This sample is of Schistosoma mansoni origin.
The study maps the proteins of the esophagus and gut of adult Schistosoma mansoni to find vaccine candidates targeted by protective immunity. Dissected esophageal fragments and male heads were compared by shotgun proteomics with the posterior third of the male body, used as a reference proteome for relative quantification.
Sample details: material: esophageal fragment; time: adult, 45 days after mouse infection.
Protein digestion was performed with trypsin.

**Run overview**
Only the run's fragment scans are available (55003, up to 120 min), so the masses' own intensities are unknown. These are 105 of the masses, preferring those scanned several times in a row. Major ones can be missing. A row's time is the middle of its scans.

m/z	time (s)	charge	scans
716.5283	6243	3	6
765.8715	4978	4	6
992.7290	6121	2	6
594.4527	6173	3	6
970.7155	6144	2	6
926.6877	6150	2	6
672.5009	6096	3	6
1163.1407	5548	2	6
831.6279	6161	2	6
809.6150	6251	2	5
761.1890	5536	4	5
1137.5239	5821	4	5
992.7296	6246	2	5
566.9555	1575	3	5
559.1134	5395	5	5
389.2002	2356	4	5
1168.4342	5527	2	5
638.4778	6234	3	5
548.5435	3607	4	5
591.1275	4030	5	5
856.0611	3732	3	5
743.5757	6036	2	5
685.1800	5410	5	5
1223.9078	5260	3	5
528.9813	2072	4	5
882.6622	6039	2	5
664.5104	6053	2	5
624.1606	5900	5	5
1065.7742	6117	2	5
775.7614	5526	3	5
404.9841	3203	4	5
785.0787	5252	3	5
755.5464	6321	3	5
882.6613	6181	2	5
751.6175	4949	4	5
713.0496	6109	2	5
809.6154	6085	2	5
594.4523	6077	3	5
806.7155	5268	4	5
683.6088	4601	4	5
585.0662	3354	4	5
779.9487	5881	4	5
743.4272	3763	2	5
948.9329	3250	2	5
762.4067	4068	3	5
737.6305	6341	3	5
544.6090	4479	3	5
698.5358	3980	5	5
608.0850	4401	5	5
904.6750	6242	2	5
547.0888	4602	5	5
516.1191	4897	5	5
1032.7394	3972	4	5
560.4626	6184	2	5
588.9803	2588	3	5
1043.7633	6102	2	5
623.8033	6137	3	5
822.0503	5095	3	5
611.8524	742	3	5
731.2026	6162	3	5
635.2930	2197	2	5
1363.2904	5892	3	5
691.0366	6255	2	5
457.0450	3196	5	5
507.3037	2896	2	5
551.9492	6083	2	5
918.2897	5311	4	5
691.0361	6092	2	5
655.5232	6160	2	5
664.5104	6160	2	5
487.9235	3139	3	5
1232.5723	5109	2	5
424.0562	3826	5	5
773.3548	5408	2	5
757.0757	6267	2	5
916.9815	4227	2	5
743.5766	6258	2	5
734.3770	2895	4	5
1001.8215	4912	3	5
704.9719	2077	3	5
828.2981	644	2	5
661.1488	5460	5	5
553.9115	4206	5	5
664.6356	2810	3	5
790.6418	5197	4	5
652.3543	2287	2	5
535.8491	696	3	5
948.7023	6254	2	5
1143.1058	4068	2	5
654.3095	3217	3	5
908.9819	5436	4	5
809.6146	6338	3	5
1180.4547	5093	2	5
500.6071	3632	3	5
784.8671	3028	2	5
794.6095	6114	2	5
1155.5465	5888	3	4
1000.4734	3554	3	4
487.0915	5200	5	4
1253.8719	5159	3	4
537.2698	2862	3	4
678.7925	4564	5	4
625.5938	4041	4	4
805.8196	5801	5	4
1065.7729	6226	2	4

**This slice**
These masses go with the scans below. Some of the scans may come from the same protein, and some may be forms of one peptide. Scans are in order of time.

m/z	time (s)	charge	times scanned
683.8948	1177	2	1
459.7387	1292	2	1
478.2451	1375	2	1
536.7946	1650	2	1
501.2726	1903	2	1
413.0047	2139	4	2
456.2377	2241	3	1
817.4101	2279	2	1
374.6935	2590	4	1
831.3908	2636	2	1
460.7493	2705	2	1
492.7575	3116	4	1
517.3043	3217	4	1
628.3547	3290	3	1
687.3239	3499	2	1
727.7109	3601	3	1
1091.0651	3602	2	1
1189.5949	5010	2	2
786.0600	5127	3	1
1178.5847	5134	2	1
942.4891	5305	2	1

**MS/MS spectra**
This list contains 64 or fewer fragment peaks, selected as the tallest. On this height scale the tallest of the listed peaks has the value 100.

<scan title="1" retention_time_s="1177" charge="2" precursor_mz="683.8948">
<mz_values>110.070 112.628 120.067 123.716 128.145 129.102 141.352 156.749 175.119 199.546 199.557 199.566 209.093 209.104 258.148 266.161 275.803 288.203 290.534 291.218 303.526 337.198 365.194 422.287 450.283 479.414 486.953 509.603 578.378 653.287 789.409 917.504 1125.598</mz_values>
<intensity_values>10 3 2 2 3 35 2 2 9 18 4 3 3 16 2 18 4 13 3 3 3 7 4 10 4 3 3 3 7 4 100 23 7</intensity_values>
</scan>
Interpretation: LKAHKPTSSELR
Confidence: high, 90%
Also possible: none in contention
From: Large ribosomal subunit protein eL13 (RPL13, Q95043)
Ions assigned: 110.070 (imm(H)) | 175.119 (y1) | 209.104 (int(AH)) | 266.161 (int(HK)) | 288.203 (y2) | 337.198 (int(KAH)) | 422.287 (a4) | 450.283 (b4) | 578.378 (b5) | 789.409 (y7) | 917.504 (y8) | 1125.598 (y10)

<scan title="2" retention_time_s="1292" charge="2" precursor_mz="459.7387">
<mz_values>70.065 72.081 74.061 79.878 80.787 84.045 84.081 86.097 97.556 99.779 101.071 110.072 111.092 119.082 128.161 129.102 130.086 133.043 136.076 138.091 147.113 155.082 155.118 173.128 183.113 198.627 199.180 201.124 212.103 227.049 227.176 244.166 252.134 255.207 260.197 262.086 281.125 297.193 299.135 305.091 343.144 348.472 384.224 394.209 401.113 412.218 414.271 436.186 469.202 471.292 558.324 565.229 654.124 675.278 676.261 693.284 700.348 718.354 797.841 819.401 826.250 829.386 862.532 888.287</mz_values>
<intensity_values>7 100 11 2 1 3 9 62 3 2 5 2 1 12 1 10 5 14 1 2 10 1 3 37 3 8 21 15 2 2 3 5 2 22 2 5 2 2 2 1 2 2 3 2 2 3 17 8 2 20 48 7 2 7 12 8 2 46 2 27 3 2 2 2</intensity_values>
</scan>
Interpretation: VTC[Carbamidomethyl]SGPGLK
Confidence: very high, 99%
Also possible: none in contention
From: Filamin (A0A3Q0KB95)
Ions assigned: 70.065 (imm(P)) | 72.081 (imm(V)) | 74.061 (imm(T)) | 84.081 (imm(K-NH3)) | 86.097 (imm(L/I)) | 129.102 (y1-H2O) | 130.086 (y1-NH3) | 133.043 (imm(C(cam))) | 147.113 (y1) | 155.082 (int(GP)) | 173.128 (a2) | 183.113 (b2-H2O) | 201.124 (b2) | 212.103 (int(GPG)) | 260.197 (y2) | 262.086 (int(TC[Carbamidomethyl])) | 299.135 (int(SGPG)) | 305.091 (int(C[Carbamidomethyl]SG)) | 343.144 (b3-H2O) | 414.271 (y4) | 471.292 (y5) | 558.324 (y6) | 700.348 (y7-H2O) | 718.354 (y7) | 819.401 (y8)

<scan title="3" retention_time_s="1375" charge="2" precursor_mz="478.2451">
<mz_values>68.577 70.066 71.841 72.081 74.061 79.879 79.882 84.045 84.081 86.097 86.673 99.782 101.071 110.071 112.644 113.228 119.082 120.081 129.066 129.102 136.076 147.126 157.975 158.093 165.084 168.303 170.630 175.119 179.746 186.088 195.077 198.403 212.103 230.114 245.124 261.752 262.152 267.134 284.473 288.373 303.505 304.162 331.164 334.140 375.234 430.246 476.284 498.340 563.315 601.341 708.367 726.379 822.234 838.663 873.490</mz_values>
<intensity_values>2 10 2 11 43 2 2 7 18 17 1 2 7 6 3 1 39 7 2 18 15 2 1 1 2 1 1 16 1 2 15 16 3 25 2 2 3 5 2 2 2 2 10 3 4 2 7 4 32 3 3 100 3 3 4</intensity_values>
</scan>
Interpretation: TQYSTISR
Confidence: very high, 99%
Also possible: none in contention
From: Putative syntaxin (A0A5K4EAN1)
Ions assigned: 74.061 (a1) | 84.045 (imm(Q-NH3)) | 86.097 (imm(L/I)) | 101.071 (imm(Q)) | 136.076 (imm(Y)) | 158.093 (y1-NH3) | 175.119 (y1) | 212.103 (b2-H2O) | 230.114 (b2) | 245.124 (y2-NH3) | 262.152 (y2) | 375.234 (y3) | 476.284 (y4) | 563.315 (y5) | 708.367 (y6-H2O) | 726.379 (y6)

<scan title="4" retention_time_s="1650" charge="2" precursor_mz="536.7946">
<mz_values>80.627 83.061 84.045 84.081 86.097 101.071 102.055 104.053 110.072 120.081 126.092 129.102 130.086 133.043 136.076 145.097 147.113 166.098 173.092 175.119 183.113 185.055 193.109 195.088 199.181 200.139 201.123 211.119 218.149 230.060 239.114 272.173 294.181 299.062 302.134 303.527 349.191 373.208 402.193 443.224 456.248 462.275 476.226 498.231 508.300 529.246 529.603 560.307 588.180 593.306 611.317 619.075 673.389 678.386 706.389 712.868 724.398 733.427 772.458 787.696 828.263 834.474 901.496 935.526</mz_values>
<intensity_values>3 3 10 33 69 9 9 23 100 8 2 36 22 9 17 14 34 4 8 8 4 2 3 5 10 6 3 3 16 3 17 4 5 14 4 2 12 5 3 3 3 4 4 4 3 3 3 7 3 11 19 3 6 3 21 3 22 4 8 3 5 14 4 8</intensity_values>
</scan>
Interpretation: HTTTGLIMAK
Confidence: very high, 99%
Also possible: none in contention
From: mitogen-activated protein kinase kinase (A0A3Q0KDI9)
Ions assigned: 84.081 (imm(K-NH3)) | 86.097 (imm(L/I)) | 104.053 (imm(M)) | 110.072 (imm(H)) | 129.102 (y1-H2O) | 130.086 (y1-NH3) | 147.113 (y1) | 200.139 (y2-H2O) | 201.123 (y2-NH3) | 211.119 (a2) | 218.149 (y2) | 239.114 (b2) | 349.191 (y3) | 373.208 (int(TTGL)) | 462.275 (y4) | 498.231 (b5) | 593.306 (b6-H2O) | 611.317 (b6) | 706.389 (b7-H2O) | 724.398 (b7) | 733.427 (y7) | 834.474 (y8) | 935.526 (y9)

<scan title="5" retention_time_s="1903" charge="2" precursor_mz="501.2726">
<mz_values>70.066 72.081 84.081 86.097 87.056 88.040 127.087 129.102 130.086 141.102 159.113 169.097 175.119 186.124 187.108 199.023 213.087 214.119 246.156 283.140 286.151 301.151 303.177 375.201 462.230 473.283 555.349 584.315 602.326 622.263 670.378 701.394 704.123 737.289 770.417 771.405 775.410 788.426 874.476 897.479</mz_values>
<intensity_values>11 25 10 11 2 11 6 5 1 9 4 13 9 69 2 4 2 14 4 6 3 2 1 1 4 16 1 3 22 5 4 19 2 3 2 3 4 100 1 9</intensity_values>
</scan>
Interpretation: NVSVEGLQR
Confidence: very high, 99%
Also possible: none in contention
From: Large ribosomal subunit protein eL13 (RPL13, Q95043)
Ions assigned: 72.081 (imm(V)) | 86.097 (imm(L/I)) | 87.056 (a1) | 159.113 (int(VS-CO)) | 169.097 (int(VS-H2O)) | 175.119 (y1) | 186.124 (a2) | 187.108 (int(VS)) | 214.119 (b2) | 283.140 (b3-H2O) | 286.151 (y2-NH3) | 301.151 (b3) | 303.177 (y2) | 473.283 (y4) | 584.315 (y5-H2O) | 602.326 (y5) | 701.394 (y6) | 770.417 (y7-H2O) | 771.405 (y7-NH3) | 788.426 (y7)
Another precursor seems to contribute: KALELDPDC[Carbamidomethyl]SEAR (3+, m/z 501.91): 246.156 (y2) | 375.201 (y3) | 462.230 (y4) | 555.349 (b5) | 622.263 (y5) | 670.378 (b6) | 737.289 (y6)

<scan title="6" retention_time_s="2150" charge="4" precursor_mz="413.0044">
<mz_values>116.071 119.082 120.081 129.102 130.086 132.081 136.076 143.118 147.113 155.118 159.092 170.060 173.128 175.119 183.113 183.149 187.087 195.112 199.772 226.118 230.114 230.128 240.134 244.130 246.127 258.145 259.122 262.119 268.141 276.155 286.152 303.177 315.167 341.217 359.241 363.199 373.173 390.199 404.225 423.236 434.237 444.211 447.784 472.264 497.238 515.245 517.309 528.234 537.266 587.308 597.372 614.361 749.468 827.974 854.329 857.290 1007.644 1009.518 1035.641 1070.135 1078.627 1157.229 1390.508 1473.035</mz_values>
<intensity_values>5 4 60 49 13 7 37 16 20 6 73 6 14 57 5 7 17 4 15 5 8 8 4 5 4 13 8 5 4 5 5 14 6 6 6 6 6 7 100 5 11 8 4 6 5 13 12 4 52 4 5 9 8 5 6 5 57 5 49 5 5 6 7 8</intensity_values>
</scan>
Interpretation: ATQLRRPVLPITQR
Confidence: high, 90%
Also possible: none in contention
From: Large ribosomal subunit protein eL13 (RPL13, Q95043)
Ions assigned: 175.119 (y1) | 286.152 (y2-NH3) | 303.177 (y2) | 404.225 (y3) | 517.309 (y4) | 614.361 (y5) | 1007.644 (a9) | 1035.641 (b9)

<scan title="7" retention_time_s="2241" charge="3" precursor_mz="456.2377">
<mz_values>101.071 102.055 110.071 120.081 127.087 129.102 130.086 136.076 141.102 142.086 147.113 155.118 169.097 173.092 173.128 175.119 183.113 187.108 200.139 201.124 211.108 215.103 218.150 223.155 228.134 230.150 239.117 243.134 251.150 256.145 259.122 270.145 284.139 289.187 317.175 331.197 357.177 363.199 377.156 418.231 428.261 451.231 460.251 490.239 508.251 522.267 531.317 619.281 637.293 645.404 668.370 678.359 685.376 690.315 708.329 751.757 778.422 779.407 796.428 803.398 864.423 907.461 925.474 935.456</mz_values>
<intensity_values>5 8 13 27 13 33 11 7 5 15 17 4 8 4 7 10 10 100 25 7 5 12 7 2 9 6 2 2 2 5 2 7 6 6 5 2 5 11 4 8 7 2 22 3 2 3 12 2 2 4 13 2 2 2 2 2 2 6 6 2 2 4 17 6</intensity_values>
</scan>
Interpretation: DVNLEQHLEAAK
Confidence: very high, 99%
Also possible: none in contention
From: mitogen-activated protein kinase kinase (A0A3Q0KDI9)
Ions assigned: 101.071 (imm(Q)) | 102.055 (imm(E)) | 110.071 (imm(H)) | 129.102 (y1-H2O) | 130.086 (y1-NH3) | 147.113 (y1) | 187.108 (a2) | 200.139 (y2-H2O) | 201.124 (y2-NH3) | 215.103 (b2) | 218.150 (y2) | 223.155 (int(HL-CO)) | 228.134 (int(NL)) | 243.134 (int(LE)) | 251.150 (int(HL)) | 289.187 (y3) | 357.177 (int(NLE)) | 418.231 (y4) | 451.231 (int(HLEA)) | 508.251 (int(LEQH)) | 531.317 (y5) | 668.370 (y6) | 778.422 (y7-H2O) | 779.407 (y7-NH3) | 796.428 (y7) | 907.461 (y8-H2O) | 925.474 (y8)
Another precursor seems to contribute: TKTPDKPYTIFAPSTR (4+, m/z 456.50): 175.119 (y1) | 230.150 (b2) | 331.197 (b3) | 363.199 (y3) | 460.251 (y4) | 678.359 (y6)

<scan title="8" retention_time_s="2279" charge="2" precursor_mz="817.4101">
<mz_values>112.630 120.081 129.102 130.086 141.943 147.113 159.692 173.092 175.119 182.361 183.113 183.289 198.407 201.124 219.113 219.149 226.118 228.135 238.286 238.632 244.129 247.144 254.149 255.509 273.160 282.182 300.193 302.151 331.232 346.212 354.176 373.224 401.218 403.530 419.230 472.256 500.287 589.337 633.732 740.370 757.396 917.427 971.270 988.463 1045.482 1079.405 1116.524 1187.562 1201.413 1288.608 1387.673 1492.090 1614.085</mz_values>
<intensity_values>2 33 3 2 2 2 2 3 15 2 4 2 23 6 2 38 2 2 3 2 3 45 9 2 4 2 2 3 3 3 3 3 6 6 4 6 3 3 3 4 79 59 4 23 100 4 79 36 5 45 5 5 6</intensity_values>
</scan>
Interpretation: FVVTAAGAC[Carbamidomethyl]PSGNVQR
Confidence: very high, 99%
Also possible: none in contention
From: mitogen-activated protein kinase kinase (A0A3Q0KDI9)
Ions assigned: 120.081 (imm(F)) | 173.092 (int(TA)) | 175.119 (y1) | 183.113 (int(VT-H2O)) | 201.124 (int(VT)) | 219.149 (a2) | 226.118 (int(TAA-H2O)) | 228.135 (int(VQ)) | 244.129 (int(TAA)) | 247.144 (b2) | 282.182 (int(VVT-H2O)) | 300.193 (int(VVT)) | 346.212 (b3) | 500.287 (b5-H2O) | 589.337 (b6) | 740.370 (y7-NH3) | 757.396 (y7) | 917.427 (y8) | 988.463 (y9) | 1045.482 (y10) | 1116.524 (y11) | 1187.562 (y12) | 1288.608 (y13) | 1387.673 (y14)

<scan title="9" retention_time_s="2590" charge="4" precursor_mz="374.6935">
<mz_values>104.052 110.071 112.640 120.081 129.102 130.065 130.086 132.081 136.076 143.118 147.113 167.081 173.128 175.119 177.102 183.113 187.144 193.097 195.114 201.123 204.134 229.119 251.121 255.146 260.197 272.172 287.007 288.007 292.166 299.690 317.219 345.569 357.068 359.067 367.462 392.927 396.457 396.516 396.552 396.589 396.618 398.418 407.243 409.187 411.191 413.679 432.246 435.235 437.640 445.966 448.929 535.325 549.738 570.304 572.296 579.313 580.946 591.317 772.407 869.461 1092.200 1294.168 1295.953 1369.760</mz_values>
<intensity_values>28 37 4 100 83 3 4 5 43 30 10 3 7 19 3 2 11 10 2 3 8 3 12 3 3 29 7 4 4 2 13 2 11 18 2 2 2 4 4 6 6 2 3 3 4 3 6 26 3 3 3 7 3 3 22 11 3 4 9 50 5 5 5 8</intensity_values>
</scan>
Interpretation: MFGYKPSIHYPR
Confidence: very high, 99%
Also possible: none in contention
From: NAD(P)H-hydrate epimerase (G4V655)
Ions assigned: 104.052 (imm(M)) | 110.071 (imm(H)) | 120.081 (imm(F)) | 136.076 (imm(Y)) | 173.128 (int(SI-CO)) | 175.119 (y1) | 183.113 (int(SI-H2O)) | 201.123 (int(SI)) | 251.121 (a2) | 255.146 (y2-NH3) | 272.172 (y2) | 292.166 (int(YK)) | 435.235 (y3) | 572.296 (y4) | 772.407 (y6) | 869.461 (y7)

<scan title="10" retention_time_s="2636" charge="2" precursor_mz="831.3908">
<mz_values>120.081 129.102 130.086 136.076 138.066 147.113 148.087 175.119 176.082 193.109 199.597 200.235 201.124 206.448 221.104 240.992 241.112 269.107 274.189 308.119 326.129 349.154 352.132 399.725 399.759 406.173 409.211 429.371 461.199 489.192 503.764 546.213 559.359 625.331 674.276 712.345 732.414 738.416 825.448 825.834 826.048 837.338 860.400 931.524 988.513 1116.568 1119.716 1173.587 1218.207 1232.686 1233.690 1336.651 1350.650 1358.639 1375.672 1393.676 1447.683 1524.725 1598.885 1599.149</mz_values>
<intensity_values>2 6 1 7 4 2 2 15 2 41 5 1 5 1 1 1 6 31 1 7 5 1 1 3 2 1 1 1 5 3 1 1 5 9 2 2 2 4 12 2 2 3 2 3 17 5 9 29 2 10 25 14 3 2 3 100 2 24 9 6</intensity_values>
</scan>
Interpretation: HMGYGQYSISYTVR
Confidence: very high, 99%
Also possible: none in contention
From: Filamin (A0A3Q0KB95)
Ions assigned: 136.076 (imm(Y)) | 175.119 (y1) | 201.124 (int(SI)) | 241.112 (a2) | 269.107 (b2) | 274.189 (y2) | 308.119 (b3-H2O) | 326.129 (b3) | 349.154 (int(YGQ)) | 352.132 (int(MGY)) | 406.173 (int(GYGQ)) | 461.199 (a4) | 489.192 (b4) | 546.213 (b5) | 625.331 (y5) | 674.276 (b6) | 738.416 (y6) | 825.448 (y7) | 837.338 (b7) | 988.513 (y8) | 1116.568 (y9) | 1173.587 (y10) | 1336.651 (y11) | 1375.672 (y12-H2O) | 1393.676 (y12) | 1524.725 (y13)

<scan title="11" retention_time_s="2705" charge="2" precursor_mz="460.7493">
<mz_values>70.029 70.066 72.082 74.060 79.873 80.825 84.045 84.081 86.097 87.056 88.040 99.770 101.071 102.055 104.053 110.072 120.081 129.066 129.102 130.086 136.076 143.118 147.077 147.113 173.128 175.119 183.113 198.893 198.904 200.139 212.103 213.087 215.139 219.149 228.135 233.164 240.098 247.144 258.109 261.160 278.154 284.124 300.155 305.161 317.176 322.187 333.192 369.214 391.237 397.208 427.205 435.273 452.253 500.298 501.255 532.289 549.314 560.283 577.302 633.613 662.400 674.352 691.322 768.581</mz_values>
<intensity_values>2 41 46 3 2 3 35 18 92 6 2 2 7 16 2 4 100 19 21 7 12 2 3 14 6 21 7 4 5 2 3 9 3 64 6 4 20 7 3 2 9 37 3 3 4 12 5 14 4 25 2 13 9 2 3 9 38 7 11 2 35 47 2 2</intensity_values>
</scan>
Interpretation: FVPDALMK
Confidence: high, 95%
Also possible: none in contention
From: NAD(P)H-hydrate epimerase (G4V655)
Ions assigned: 70.066 (imm(P)) | 72.082 (imm(V)) | 84.081 (imm(K-NH3)) | 86.097 (imm(L/I)) | 88.040 (imm(D)) | 104.053 (imm(M)) | 120.081 (imm(F)) | 129.102 (y1-H2O) | 130.086 (y1-NH3) | 147.113 (y1) | 213.087 (int(PD)) | 219.149 (a2) | 247.144 (b2) | 278.154 (y2) | 284.124 (int(PDA)) | 300.155 (int(DAL)) | 391.237 (y3) | 397.208 (int(PDAL)) | 577.302 (y5) | 674.352 (y6)

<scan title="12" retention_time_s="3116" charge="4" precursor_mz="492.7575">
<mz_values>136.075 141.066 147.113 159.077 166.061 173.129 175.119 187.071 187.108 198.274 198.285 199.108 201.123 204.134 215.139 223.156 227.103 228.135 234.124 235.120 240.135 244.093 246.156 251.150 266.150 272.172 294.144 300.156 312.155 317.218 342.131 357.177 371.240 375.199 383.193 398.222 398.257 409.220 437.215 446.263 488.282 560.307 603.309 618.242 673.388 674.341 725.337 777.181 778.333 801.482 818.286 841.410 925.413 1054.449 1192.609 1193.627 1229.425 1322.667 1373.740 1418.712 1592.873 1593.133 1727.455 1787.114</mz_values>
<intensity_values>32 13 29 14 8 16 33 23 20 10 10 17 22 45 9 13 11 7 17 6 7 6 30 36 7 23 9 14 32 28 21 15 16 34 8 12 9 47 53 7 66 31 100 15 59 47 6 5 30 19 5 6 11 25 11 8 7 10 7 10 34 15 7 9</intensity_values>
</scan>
Interpretation: IGELHPEDFEKLNELGK
Confidence: very high, 99%
Also possible: none in contention
From: mitogen-activated protein kinase kinase (A0A3Q0KDI9)
Ions assigned: 147.113 (y1) | 187.108 (y2-NH3) | 204.134 (y2) | 300.156 (b3) | 317.218 (y3) | 342.131 (int(PED)) | 357.177 (int(LNE)) | 437.215 (int(GELH)) | 446.263 (y4) | 560.307 (y5) | 618.242 (int(PEDFE)) | 673.388 (y6) | 801.482 (y7) | 1192.609 (y10) | 1418.712 (y12)

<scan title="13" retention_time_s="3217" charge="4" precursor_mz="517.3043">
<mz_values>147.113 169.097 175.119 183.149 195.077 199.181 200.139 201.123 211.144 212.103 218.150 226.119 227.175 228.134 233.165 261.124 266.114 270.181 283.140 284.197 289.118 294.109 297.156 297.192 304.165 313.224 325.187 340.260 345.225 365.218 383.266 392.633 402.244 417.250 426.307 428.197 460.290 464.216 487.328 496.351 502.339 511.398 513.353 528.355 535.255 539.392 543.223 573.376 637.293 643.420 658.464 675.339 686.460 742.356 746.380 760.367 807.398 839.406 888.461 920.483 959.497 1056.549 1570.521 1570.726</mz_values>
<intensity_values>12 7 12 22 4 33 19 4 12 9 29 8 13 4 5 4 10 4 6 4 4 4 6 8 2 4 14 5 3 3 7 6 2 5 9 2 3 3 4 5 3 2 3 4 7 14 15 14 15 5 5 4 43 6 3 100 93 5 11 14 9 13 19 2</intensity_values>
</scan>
Interpretation: AKLILFPLNPAKPQAMDAK
Confidence: high, 90%
Also possible: none in contention
From: Large ribosomal subunit protein eL13 (RPL13, Q95043)
Ions assigned: 147.113 (y1) | 200.139 (b2) | 201.123 (y2-NH3) | 218.150 (y2) | 283.140 (int(NPA)) | 297.156 (int(PQA)) | 297.192 (int(PAK)) | 313.224 (b3) | 325.187 (int(PLN)) | 340.260 (int(LIL)) | 426.307 (b4) | 428.197 (int(PQAM)) | 464.216 (y4) | 487.328 (int(LILF)) | 511.398 (a5) | 535.255 (y5) | 539.392 (b5) | 543.223 (int(PQAMD)) | 658.464 (a6) | 686.460 (b6) | 742.356 (y7-H2O) | 760.367 (y7) | 888.461 (y8) | 959.497 (y9) | 1056.549 (y10)
Another precursor seems to contribute: IIGLGEFER (2+, m/z 517.29): 175.119 (y1) | 227.175 (b2) | 284.197 (b3) | 637.293 (y5) | 807.398 (y7) | 920.483 (y8)

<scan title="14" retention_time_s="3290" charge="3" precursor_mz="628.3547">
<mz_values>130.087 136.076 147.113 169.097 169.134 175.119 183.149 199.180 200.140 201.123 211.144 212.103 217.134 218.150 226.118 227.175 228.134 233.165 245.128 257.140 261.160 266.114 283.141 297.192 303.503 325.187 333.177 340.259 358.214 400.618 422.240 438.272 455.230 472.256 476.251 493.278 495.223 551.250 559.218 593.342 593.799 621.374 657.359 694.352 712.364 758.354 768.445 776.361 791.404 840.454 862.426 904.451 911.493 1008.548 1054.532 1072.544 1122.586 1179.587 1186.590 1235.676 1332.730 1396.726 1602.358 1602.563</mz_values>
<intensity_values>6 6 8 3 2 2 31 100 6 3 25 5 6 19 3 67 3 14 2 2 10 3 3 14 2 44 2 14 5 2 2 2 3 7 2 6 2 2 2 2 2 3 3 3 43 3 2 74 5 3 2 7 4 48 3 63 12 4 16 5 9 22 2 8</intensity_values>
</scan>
Compared with scan 13, the neutral mass is about 183.15 Da lighter. Shared peaks include that scan's y1 and y2. Shifted by that mass: scan 13's y9 to 776.361 (y7 here).
Interpretation: LILFPLNPAKPQAM[Oxidation]DAK
Confidence: very high, 99%
Also possible: none in contention
From: Large ribosomal subunit protein eL13 (RPL13, Q95043)
Ions assigned: 130.087 (y1-NH3) | 147.113 (y1) | 169.097 (int(PA)) | 183.149 (int(PL-CO)) | 199.180 (a2) | 200.140 (y2-H2O) | 201.123 (y2-NH3) | 211.144 (int(PL)) | 212.103 (int(NP)) | 217.134 (int(FP-CO)) | 218.150 (y2) | 226.118 (int(PQ)) | 227.175 (b2) | 228.134 (int(LN)) | 233.165 (int(LF-CO)) | 245.128 (int(FP)) | 261.160 (int(LF)) | 283.141 (int(NPA)) | 297.192 (int(PAK)) | 325.187 (int(PLN)) | 333.177 (y3) | 340.259 (b3) | 358.214 (int(LFP)) | 422.240 (int(PLNP)) | 472.256 (int(FPLN)) | 493.278 (int(PLNPA)) | 551.250 (y5) | 559.218 (int(PQAM[Oxidation]D)) | 593.342 (int(PAKPQA)) | 593.799 (y11 2+) | 621.374 (int(PLNPAK)) | 712.364 (y7-CH4SO) | 758.354 (y7-H2O) | 776.361 (y7) | 840.454 (y8-CH4SO) | 904.451 (y8) | 911.493 (y9-CH4SO) | 1008.548 (y10-CH4SO) | 1054.532 (y10-H2O) | 1072.544 (y10) | 1122.586 (y11-CH4SO) | 1186.590 (y11) | 1235.676 (y12-CH4SO) | 1332.730 (y13-CH4SO) | 1396.726 (y13)

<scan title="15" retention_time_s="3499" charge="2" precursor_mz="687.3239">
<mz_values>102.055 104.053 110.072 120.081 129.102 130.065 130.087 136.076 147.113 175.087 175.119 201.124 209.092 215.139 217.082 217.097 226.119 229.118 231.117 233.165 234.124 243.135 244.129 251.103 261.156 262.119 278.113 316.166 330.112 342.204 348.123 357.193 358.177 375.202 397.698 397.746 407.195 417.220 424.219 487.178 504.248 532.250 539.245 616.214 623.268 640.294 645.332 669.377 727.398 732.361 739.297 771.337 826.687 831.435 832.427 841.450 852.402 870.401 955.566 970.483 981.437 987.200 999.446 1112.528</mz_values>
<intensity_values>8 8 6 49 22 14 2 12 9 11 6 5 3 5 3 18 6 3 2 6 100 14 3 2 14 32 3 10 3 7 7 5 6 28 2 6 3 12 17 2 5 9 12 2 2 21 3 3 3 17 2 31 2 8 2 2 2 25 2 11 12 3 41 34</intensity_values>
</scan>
Interpretation: NFIEVMTDYNK
Confidence: very high, 99%
Also possible: none in contention
From: Putative syntaxin (A0A5K4EAN1)
Ions assigned: 102.055 (imm(E)) | 104.053 (imm(M)) | 120.081 (imm(F)) | 129.102 (y1-H2O) | 130.087 (y1-NH3) | 136.076 (imm(Y)) | 147.113 (y1) | 201.124 (int(EV-CO)) | 215.139 (int(IE-CO)) | 217.082 (int(TD)) | 229.118 (int(EV)) | 231.117 (int(VM)) | 234.124 (a2) | 243.135 (int(IE)) | 244.129 (y2-NH3) | 261.156 (y2) | 262.119 (b2) | 278.113 (int(YN)) | 330.112 (int(MTD-H2O)) | 342.204 (int(IEV)) | 348.123 (int(MTD)) | 357.193 (b3-H2O) | 358.177 (b3-NH3) | 375.202 (b3) | 407.195 (y3-NH3) | 424.219 (y3) | 504.248 (b4) | 539.245 (y4) | 623.268 (y5-NH3) | 640.294 (y5) | 771.337 (y6) | 870.401 (y7) | 981.437 (y8-H2O) | 999.446 (y8) | 1112.528 (y9)

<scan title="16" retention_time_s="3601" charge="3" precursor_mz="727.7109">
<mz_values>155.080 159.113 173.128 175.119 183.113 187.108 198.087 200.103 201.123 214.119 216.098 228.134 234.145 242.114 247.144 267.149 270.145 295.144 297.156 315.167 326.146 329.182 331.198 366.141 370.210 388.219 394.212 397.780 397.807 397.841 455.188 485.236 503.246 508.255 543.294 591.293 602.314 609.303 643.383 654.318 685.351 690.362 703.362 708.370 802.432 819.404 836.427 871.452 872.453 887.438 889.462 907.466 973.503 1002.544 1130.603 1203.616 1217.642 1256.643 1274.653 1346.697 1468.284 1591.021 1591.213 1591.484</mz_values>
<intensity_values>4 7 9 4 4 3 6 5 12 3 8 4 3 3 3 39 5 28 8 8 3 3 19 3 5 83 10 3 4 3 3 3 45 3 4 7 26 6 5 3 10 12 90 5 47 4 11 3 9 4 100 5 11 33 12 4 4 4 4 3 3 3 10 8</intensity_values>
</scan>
Interpretation: FFVNTVQAGSGALSVTVDGPSK
Confidence: very high, 99%
Also possible: none in contention
From: Filamin (A0A3Q0KB95)
Ions assigned: 155.080 (int(GP)) | 159.113 (int(SV-CO)) | 173.128 (int(TV-CO)) | 183.113 (int(TV-H2O)) | 187.108 (int(SV)) | 198.087 (int(NT-H2O)) | 200.103 (int(QA)) | 201.123 (int(TV)) | 214.119 (int(VN)) | 216.098 (int(NT)) | 228.134 (int(VQ)) | 234.145 (y2) | 242.114 (int(GPS)) | 247.144 (int(FV)) | 267.149 (a2) | 295.144 (b2) | 297.156 (int(VNT-H2O)) | 315.167 (int(VNT)) | 329.182 (int(TVQ)) | 331.198 (y3) | 370.210 (y4-H2O) | 388.219 (y4) | 394.212 (b3) | 485.236 (y5-H2O) | 503.246 (y5) | 508.255 (b4) | 591.293 (b5-H2O) | 602.314 (y6) | 609.303 (b5) | 685.351 (y7-H2O) | 690.362 (b6-H2O) | 703.362 (y7) | 708.370 (b6) | 802.432 (y8) | 819.404 (b7-NH3) | 836.427 (b7) | 871.452 (y9-H2O) | 889.462 (y9) | 907.466 (b8) | 1002.544 (y10) | 1130.603 (y12) | 1217.642 (y13) | 1256.643 (y14-H2O) | 1274.653 (y14)

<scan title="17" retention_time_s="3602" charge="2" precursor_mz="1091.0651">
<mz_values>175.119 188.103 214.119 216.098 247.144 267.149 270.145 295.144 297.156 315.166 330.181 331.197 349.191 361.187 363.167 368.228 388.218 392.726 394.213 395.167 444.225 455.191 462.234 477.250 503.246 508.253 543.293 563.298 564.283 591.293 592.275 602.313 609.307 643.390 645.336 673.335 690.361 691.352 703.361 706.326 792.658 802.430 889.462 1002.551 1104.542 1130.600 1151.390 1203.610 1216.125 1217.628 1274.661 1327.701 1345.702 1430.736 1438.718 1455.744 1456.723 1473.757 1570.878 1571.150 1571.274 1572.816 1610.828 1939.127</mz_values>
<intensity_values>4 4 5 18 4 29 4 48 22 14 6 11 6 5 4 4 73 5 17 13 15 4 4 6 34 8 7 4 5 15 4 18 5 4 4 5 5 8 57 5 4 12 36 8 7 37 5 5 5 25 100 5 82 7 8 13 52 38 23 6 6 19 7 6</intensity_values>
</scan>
Same neutral mass as scan 16, at another charge and at about the same time. The peaks in common include that scan's y6, y7, y8, y9, y10, y12, y13 and y14.
Interpretation: FFVNTVQAGSGALSVTVDGPSK
Confidence: very high, 99%
Also possible: none in contention
From: Filamin (A0A3Q0KB95)
Ions assigned: 188.103 (int(NT-CO)) | 214.119 (int(VN)) | 216.098 (int(NT)) | 247.144 (int(FV)) | 267.149 (a2) | 295.144 (b2) | 297.156 (int(VNT-H2O)) | 315.166 (int(VNT)) | 331.197 (y3) | 361.187 (int(FVN)) | 388.218 (y4) | 394.213 (b3) | 462.234 (int(FVNT)) | 503.246 (y5) | 508.253 (b4) | 591.293 (b5-H2O) | 592.275 (b5-NH3) | 602.313 (y6) | 609.307 (b5) | 690.361 (b6-H2O) | 691.352 (b6-NH3) | 703.361 (y7) | 802.430 (y8) | 889.462 (y9) | 1002.551 (y10) | 1130.600 (y12) | 1217.628 (y13) | 1274.661 (y14) | 1327.701 (y15-H2O) | 1345.702 (y15) | 1455.744 (y16-H2O) | 1456.723 (y16-NH3) | 1473.757 (y16) | 1572.816 (y17)

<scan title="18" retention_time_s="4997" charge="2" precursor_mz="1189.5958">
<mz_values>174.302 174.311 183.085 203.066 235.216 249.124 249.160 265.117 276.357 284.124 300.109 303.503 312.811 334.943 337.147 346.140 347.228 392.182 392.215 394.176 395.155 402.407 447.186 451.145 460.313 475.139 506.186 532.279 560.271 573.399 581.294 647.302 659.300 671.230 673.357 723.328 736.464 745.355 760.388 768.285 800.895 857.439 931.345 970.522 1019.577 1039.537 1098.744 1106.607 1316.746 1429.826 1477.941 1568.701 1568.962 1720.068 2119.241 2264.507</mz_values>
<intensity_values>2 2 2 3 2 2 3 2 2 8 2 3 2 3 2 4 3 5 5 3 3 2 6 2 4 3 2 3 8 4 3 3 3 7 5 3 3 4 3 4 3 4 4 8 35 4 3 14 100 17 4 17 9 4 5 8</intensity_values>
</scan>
Interpretation: SDGYDFTYLPLSPGEYLISIK
Confidence: high, 90%
Also possible: none in contention
From: Filamin (A0A3Q0KB95)
Ions assigned: 203.066 (b2) | 249.124 (int(FT)) | 265.117 (int(TY)) | 284.124 (int(PGE)) | 347.228 (y3) | 447.186 (int(PGEY)) | 451.145 (int(DGYD)) | 460.313 (y4) | 560.271 (int(PGEYL)) | 573.399 (y5) | 581.294 (int(PLSPGE)) | 673.357 (int(PGEYLI)) | 736.464 (y6) | 768.285 (b7-H2O) | 931.345 (b8-H2O) | 1019.577 (y9) | 1106.607 (y10) | 1316.746 (y12) | 1429.826 (y13)

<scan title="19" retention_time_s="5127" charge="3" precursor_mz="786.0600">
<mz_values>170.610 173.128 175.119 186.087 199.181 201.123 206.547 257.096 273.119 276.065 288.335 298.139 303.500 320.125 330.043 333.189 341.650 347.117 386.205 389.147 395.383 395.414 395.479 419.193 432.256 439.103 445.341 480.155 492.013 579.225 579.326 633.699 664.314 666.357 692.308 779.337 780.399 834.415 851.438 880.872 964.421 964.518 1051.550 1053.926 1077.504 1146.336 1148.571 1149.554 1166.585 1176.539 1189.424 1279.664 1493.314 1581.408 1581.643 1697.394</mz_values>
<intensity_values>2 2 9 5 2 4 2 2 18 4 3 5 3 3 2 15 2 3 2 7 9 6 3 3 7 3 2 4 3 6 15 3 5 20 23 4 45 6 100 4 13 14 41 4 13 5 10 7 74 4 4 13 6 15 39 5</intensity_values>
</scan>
Interpretation: LC[Carbamidomethyl]DFGVSGQLIDSLANSFVGTR
Confidence: very high, 99%
Also possible: none in contention
From: mitogen-activated protein kinase kinase (A0A3Q0KDI9)
Ions assigned: 173.128 (int(SL-CO)) | 175.119 (y1) | 186.087 (int(GQ)) | 201.123 (int(SL)) | 273.119 (int(SGQ)) | 276.065 (int(C[Carbamidomethyl]D)) | 320.125 (int(DFG)) | 333.189 (y3) | 386.205 (int(SGQL)) | 389.147 (b3) | 419.193 (int(DFGV)) | 432.256 (y4) | 480.155 (int(C[Carbamidomethyl]DFG)) | 579.326 (y5) | 664.314 (a6) | 666.357 (y6) | 692.308 (b6) | 779.337 (b7) | 780.399 (y7) | 834.415 (y8-NH3) | 851.438 (y8) | 964.421 (b9) | 964.518 (y9) | 1051.550 (y10) | 1077.504 (b10) | 1148.571 (y11-H2O) | 1149.554 (y11-NH3) | 1166.585 (y11) | 1279.664 (y12)

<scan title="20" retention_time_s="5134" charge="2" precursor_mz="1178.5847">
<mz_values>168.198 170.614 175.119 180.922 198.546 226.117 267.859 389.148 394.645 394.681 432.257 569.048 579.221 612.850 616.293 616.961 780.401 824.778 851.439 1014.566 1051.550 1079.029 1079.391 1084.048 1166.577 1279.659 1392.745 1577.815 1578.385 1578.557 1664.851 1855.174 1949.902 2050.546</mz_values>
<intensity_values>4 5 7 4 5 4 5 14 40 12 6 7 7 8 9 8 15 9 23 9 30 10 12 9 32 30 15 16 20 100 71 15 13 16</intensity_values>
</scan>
Same neutral mass as scan 19, in a different charge state and at about the same time. Shared peaks include scan 19's b3, y1, y4, y7, y8, y10, y11 and y12.
Interpretation: LC[Carbamidomethyl]DFGVSGQLIDSLANSFVGTR
Confidence: very high, 99%
Also possible: none in contention
From: mitogen-activated protein kinase kinase (A0A3Q0KDI9)
Ions assigned: 175.119 (y1) | 389.148 (b3) | 432.257 (y4) | 780.401 (y7) | 851.439 (y8) | 1051.550 (y10) | 1166.577 (y11) | 1279.659 (y12) | 1392.745 (y13) | 1577.815 (y15) | 1664.851 (y16)

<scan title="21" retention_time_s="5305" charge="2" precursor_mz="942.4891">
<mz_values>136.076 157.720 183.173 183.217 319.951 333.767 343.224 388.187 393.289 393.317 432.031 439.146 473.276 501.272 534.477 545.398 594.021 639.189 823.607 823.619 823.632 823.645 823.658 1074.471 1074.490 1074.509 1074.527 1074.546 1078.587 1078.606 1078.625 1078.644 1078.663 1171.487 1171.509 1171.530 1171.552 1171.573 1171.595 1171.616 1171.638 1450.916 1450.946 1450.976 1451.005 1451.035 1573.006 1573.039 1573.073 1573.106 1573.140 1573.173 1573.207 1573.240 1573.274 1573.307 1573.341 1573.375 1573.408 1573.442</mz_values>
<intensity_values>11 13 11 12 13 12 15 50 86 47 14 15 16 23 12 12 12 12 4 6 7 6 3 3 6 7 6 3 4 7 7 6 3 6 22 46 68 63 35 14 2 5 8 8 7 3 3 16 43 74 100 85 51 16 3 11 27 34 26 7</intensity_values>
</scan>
Interpretation: [Gln->pyro-Glu]-QLYLLVPSDC[Carbamidomethyl]PVIMPR
Confidence: high, 90%
Also possible: none in contention
From: BHLH domain-containing protein (A0A5K4FGA9)
Ions assigned: 136.076 (imm(Y)) | 388.187 (b3) | 473.276 (a4) | 501.272 (b4) | 1074.509 (y9) | 1171.552 (y10)

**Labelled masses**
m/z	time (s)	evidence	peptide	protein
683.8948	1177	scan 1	LKAHKPTSSELR	RPL13
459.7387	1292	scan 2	VTC[Carbamidomethyl]SGPGLK	Filamin (A0A3Q0KB95)
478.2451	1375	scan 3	TQYSTISR	Putative syntaxin (A0A5K4EAN1)
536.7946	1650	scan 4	HTTTGLIMAK	mitogen-activated protein kinase kinase (A0A3Q0KDI9)
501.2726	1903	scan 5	NVSVEGLQR	RPL13
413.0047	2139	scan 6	ATQLRRPVLPITQR	RPL13
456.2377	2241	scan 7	DVNLEQHLEAAK	mitogen-activated protein kinase kinase (A0A3Q0KDI9)
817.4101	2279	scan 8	FVVTAAGAC[Carbamidomethyl]PSGNVQR	mitogen-activated protein kinase kinase (A0A3Q0KDI9)
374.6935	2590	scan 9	MFGYKPSIHYPR	NAD(P)H-hydrate epimerase (G4V655)
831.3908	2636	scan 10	HMGYGQYSISYTVR	Filamin (A0A3Q0KB95)
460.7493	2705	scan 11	FVPDALMK	NAD(P)H-hydrate epimerase (G4V655)
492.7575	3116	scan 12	IGELHPEDFEKLNELGK	mitogen-activated protein kinase kinase (A0A3Q0KDI9)
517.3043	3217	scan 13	AKLILFPLNPAKPQAMDAK	RPL13
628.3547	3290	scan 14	LILFPLNPAKPQAM[Oxidation]DAK	RPL13
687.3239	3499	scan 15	NFIEVMTDYNK	Putative syntaxin (A0A5K4EAN1)
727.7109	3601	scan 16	FFVNTVQAGSGALSVTVDGPSK	Filamin (A0A3Q0KB95)
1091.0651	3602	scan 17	FFVNTVQAGSGALSVTVDGPSK	Filamin (A0A3Q0KB95)
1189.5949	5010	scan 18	SDGYDFTYLPLSPGEYLISIK	Filamin (A0A3Q0KB95)
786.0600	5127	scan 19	LC[Carbamidomethyl]DFGVSGQLIDSLANSFVGTR	mitogen-activated protein kinase kinase (A0A3Q0KDI9)
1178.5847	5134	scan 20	LC[Carbamidomethyl]DFGVSGQLIDSLANSFVGTR	mitogen-activated protein kinase kinase (A0A3Q0KDI9)
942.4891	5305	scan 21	[Gln->pyro-Glu]-QLYLLVPSDC[Carbamidomethyl]PVIMPR	BHLH domain-containing protein (A0A5K4FGA9)

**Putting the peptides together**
- Scans 1, 5, 6, 13 and 14: 5 peptides of Large ribosomal subunit protein eL13 (RPL13, Q95043). These scans cover residues 103-111, 121-139, 146-159 and 163-174 of its 184 residues.
- Scans 2, 10, 16, 17 and 18: 4 peptides of Filamin (A0A3Q0KB95). These scans cover residues 2290-2311, 2320-2340, 2396-2404 and 2444-2457 of its 2483 residues.
- Scans 3 and 15: 2 peptides of Putative syntaxin (A0A5K4EAN1). These scans cover residues 121-139 of its 302 residues.
- Scans 4, 7, 8, 12, 19 and 20: 5 peptides of mitogen-activated protein kinase kinase (A0A3Q0KDI9). These scans cover residues 183-199, 210-219, 329-350, 404-415 and 483-498 of its 545 residues.
- Scans 9 and 11: 2 peptides of NAD(P)H-hydrate epimerase (G4V655). These scans cover residues 79-90 and 211-218 of its 242 residues.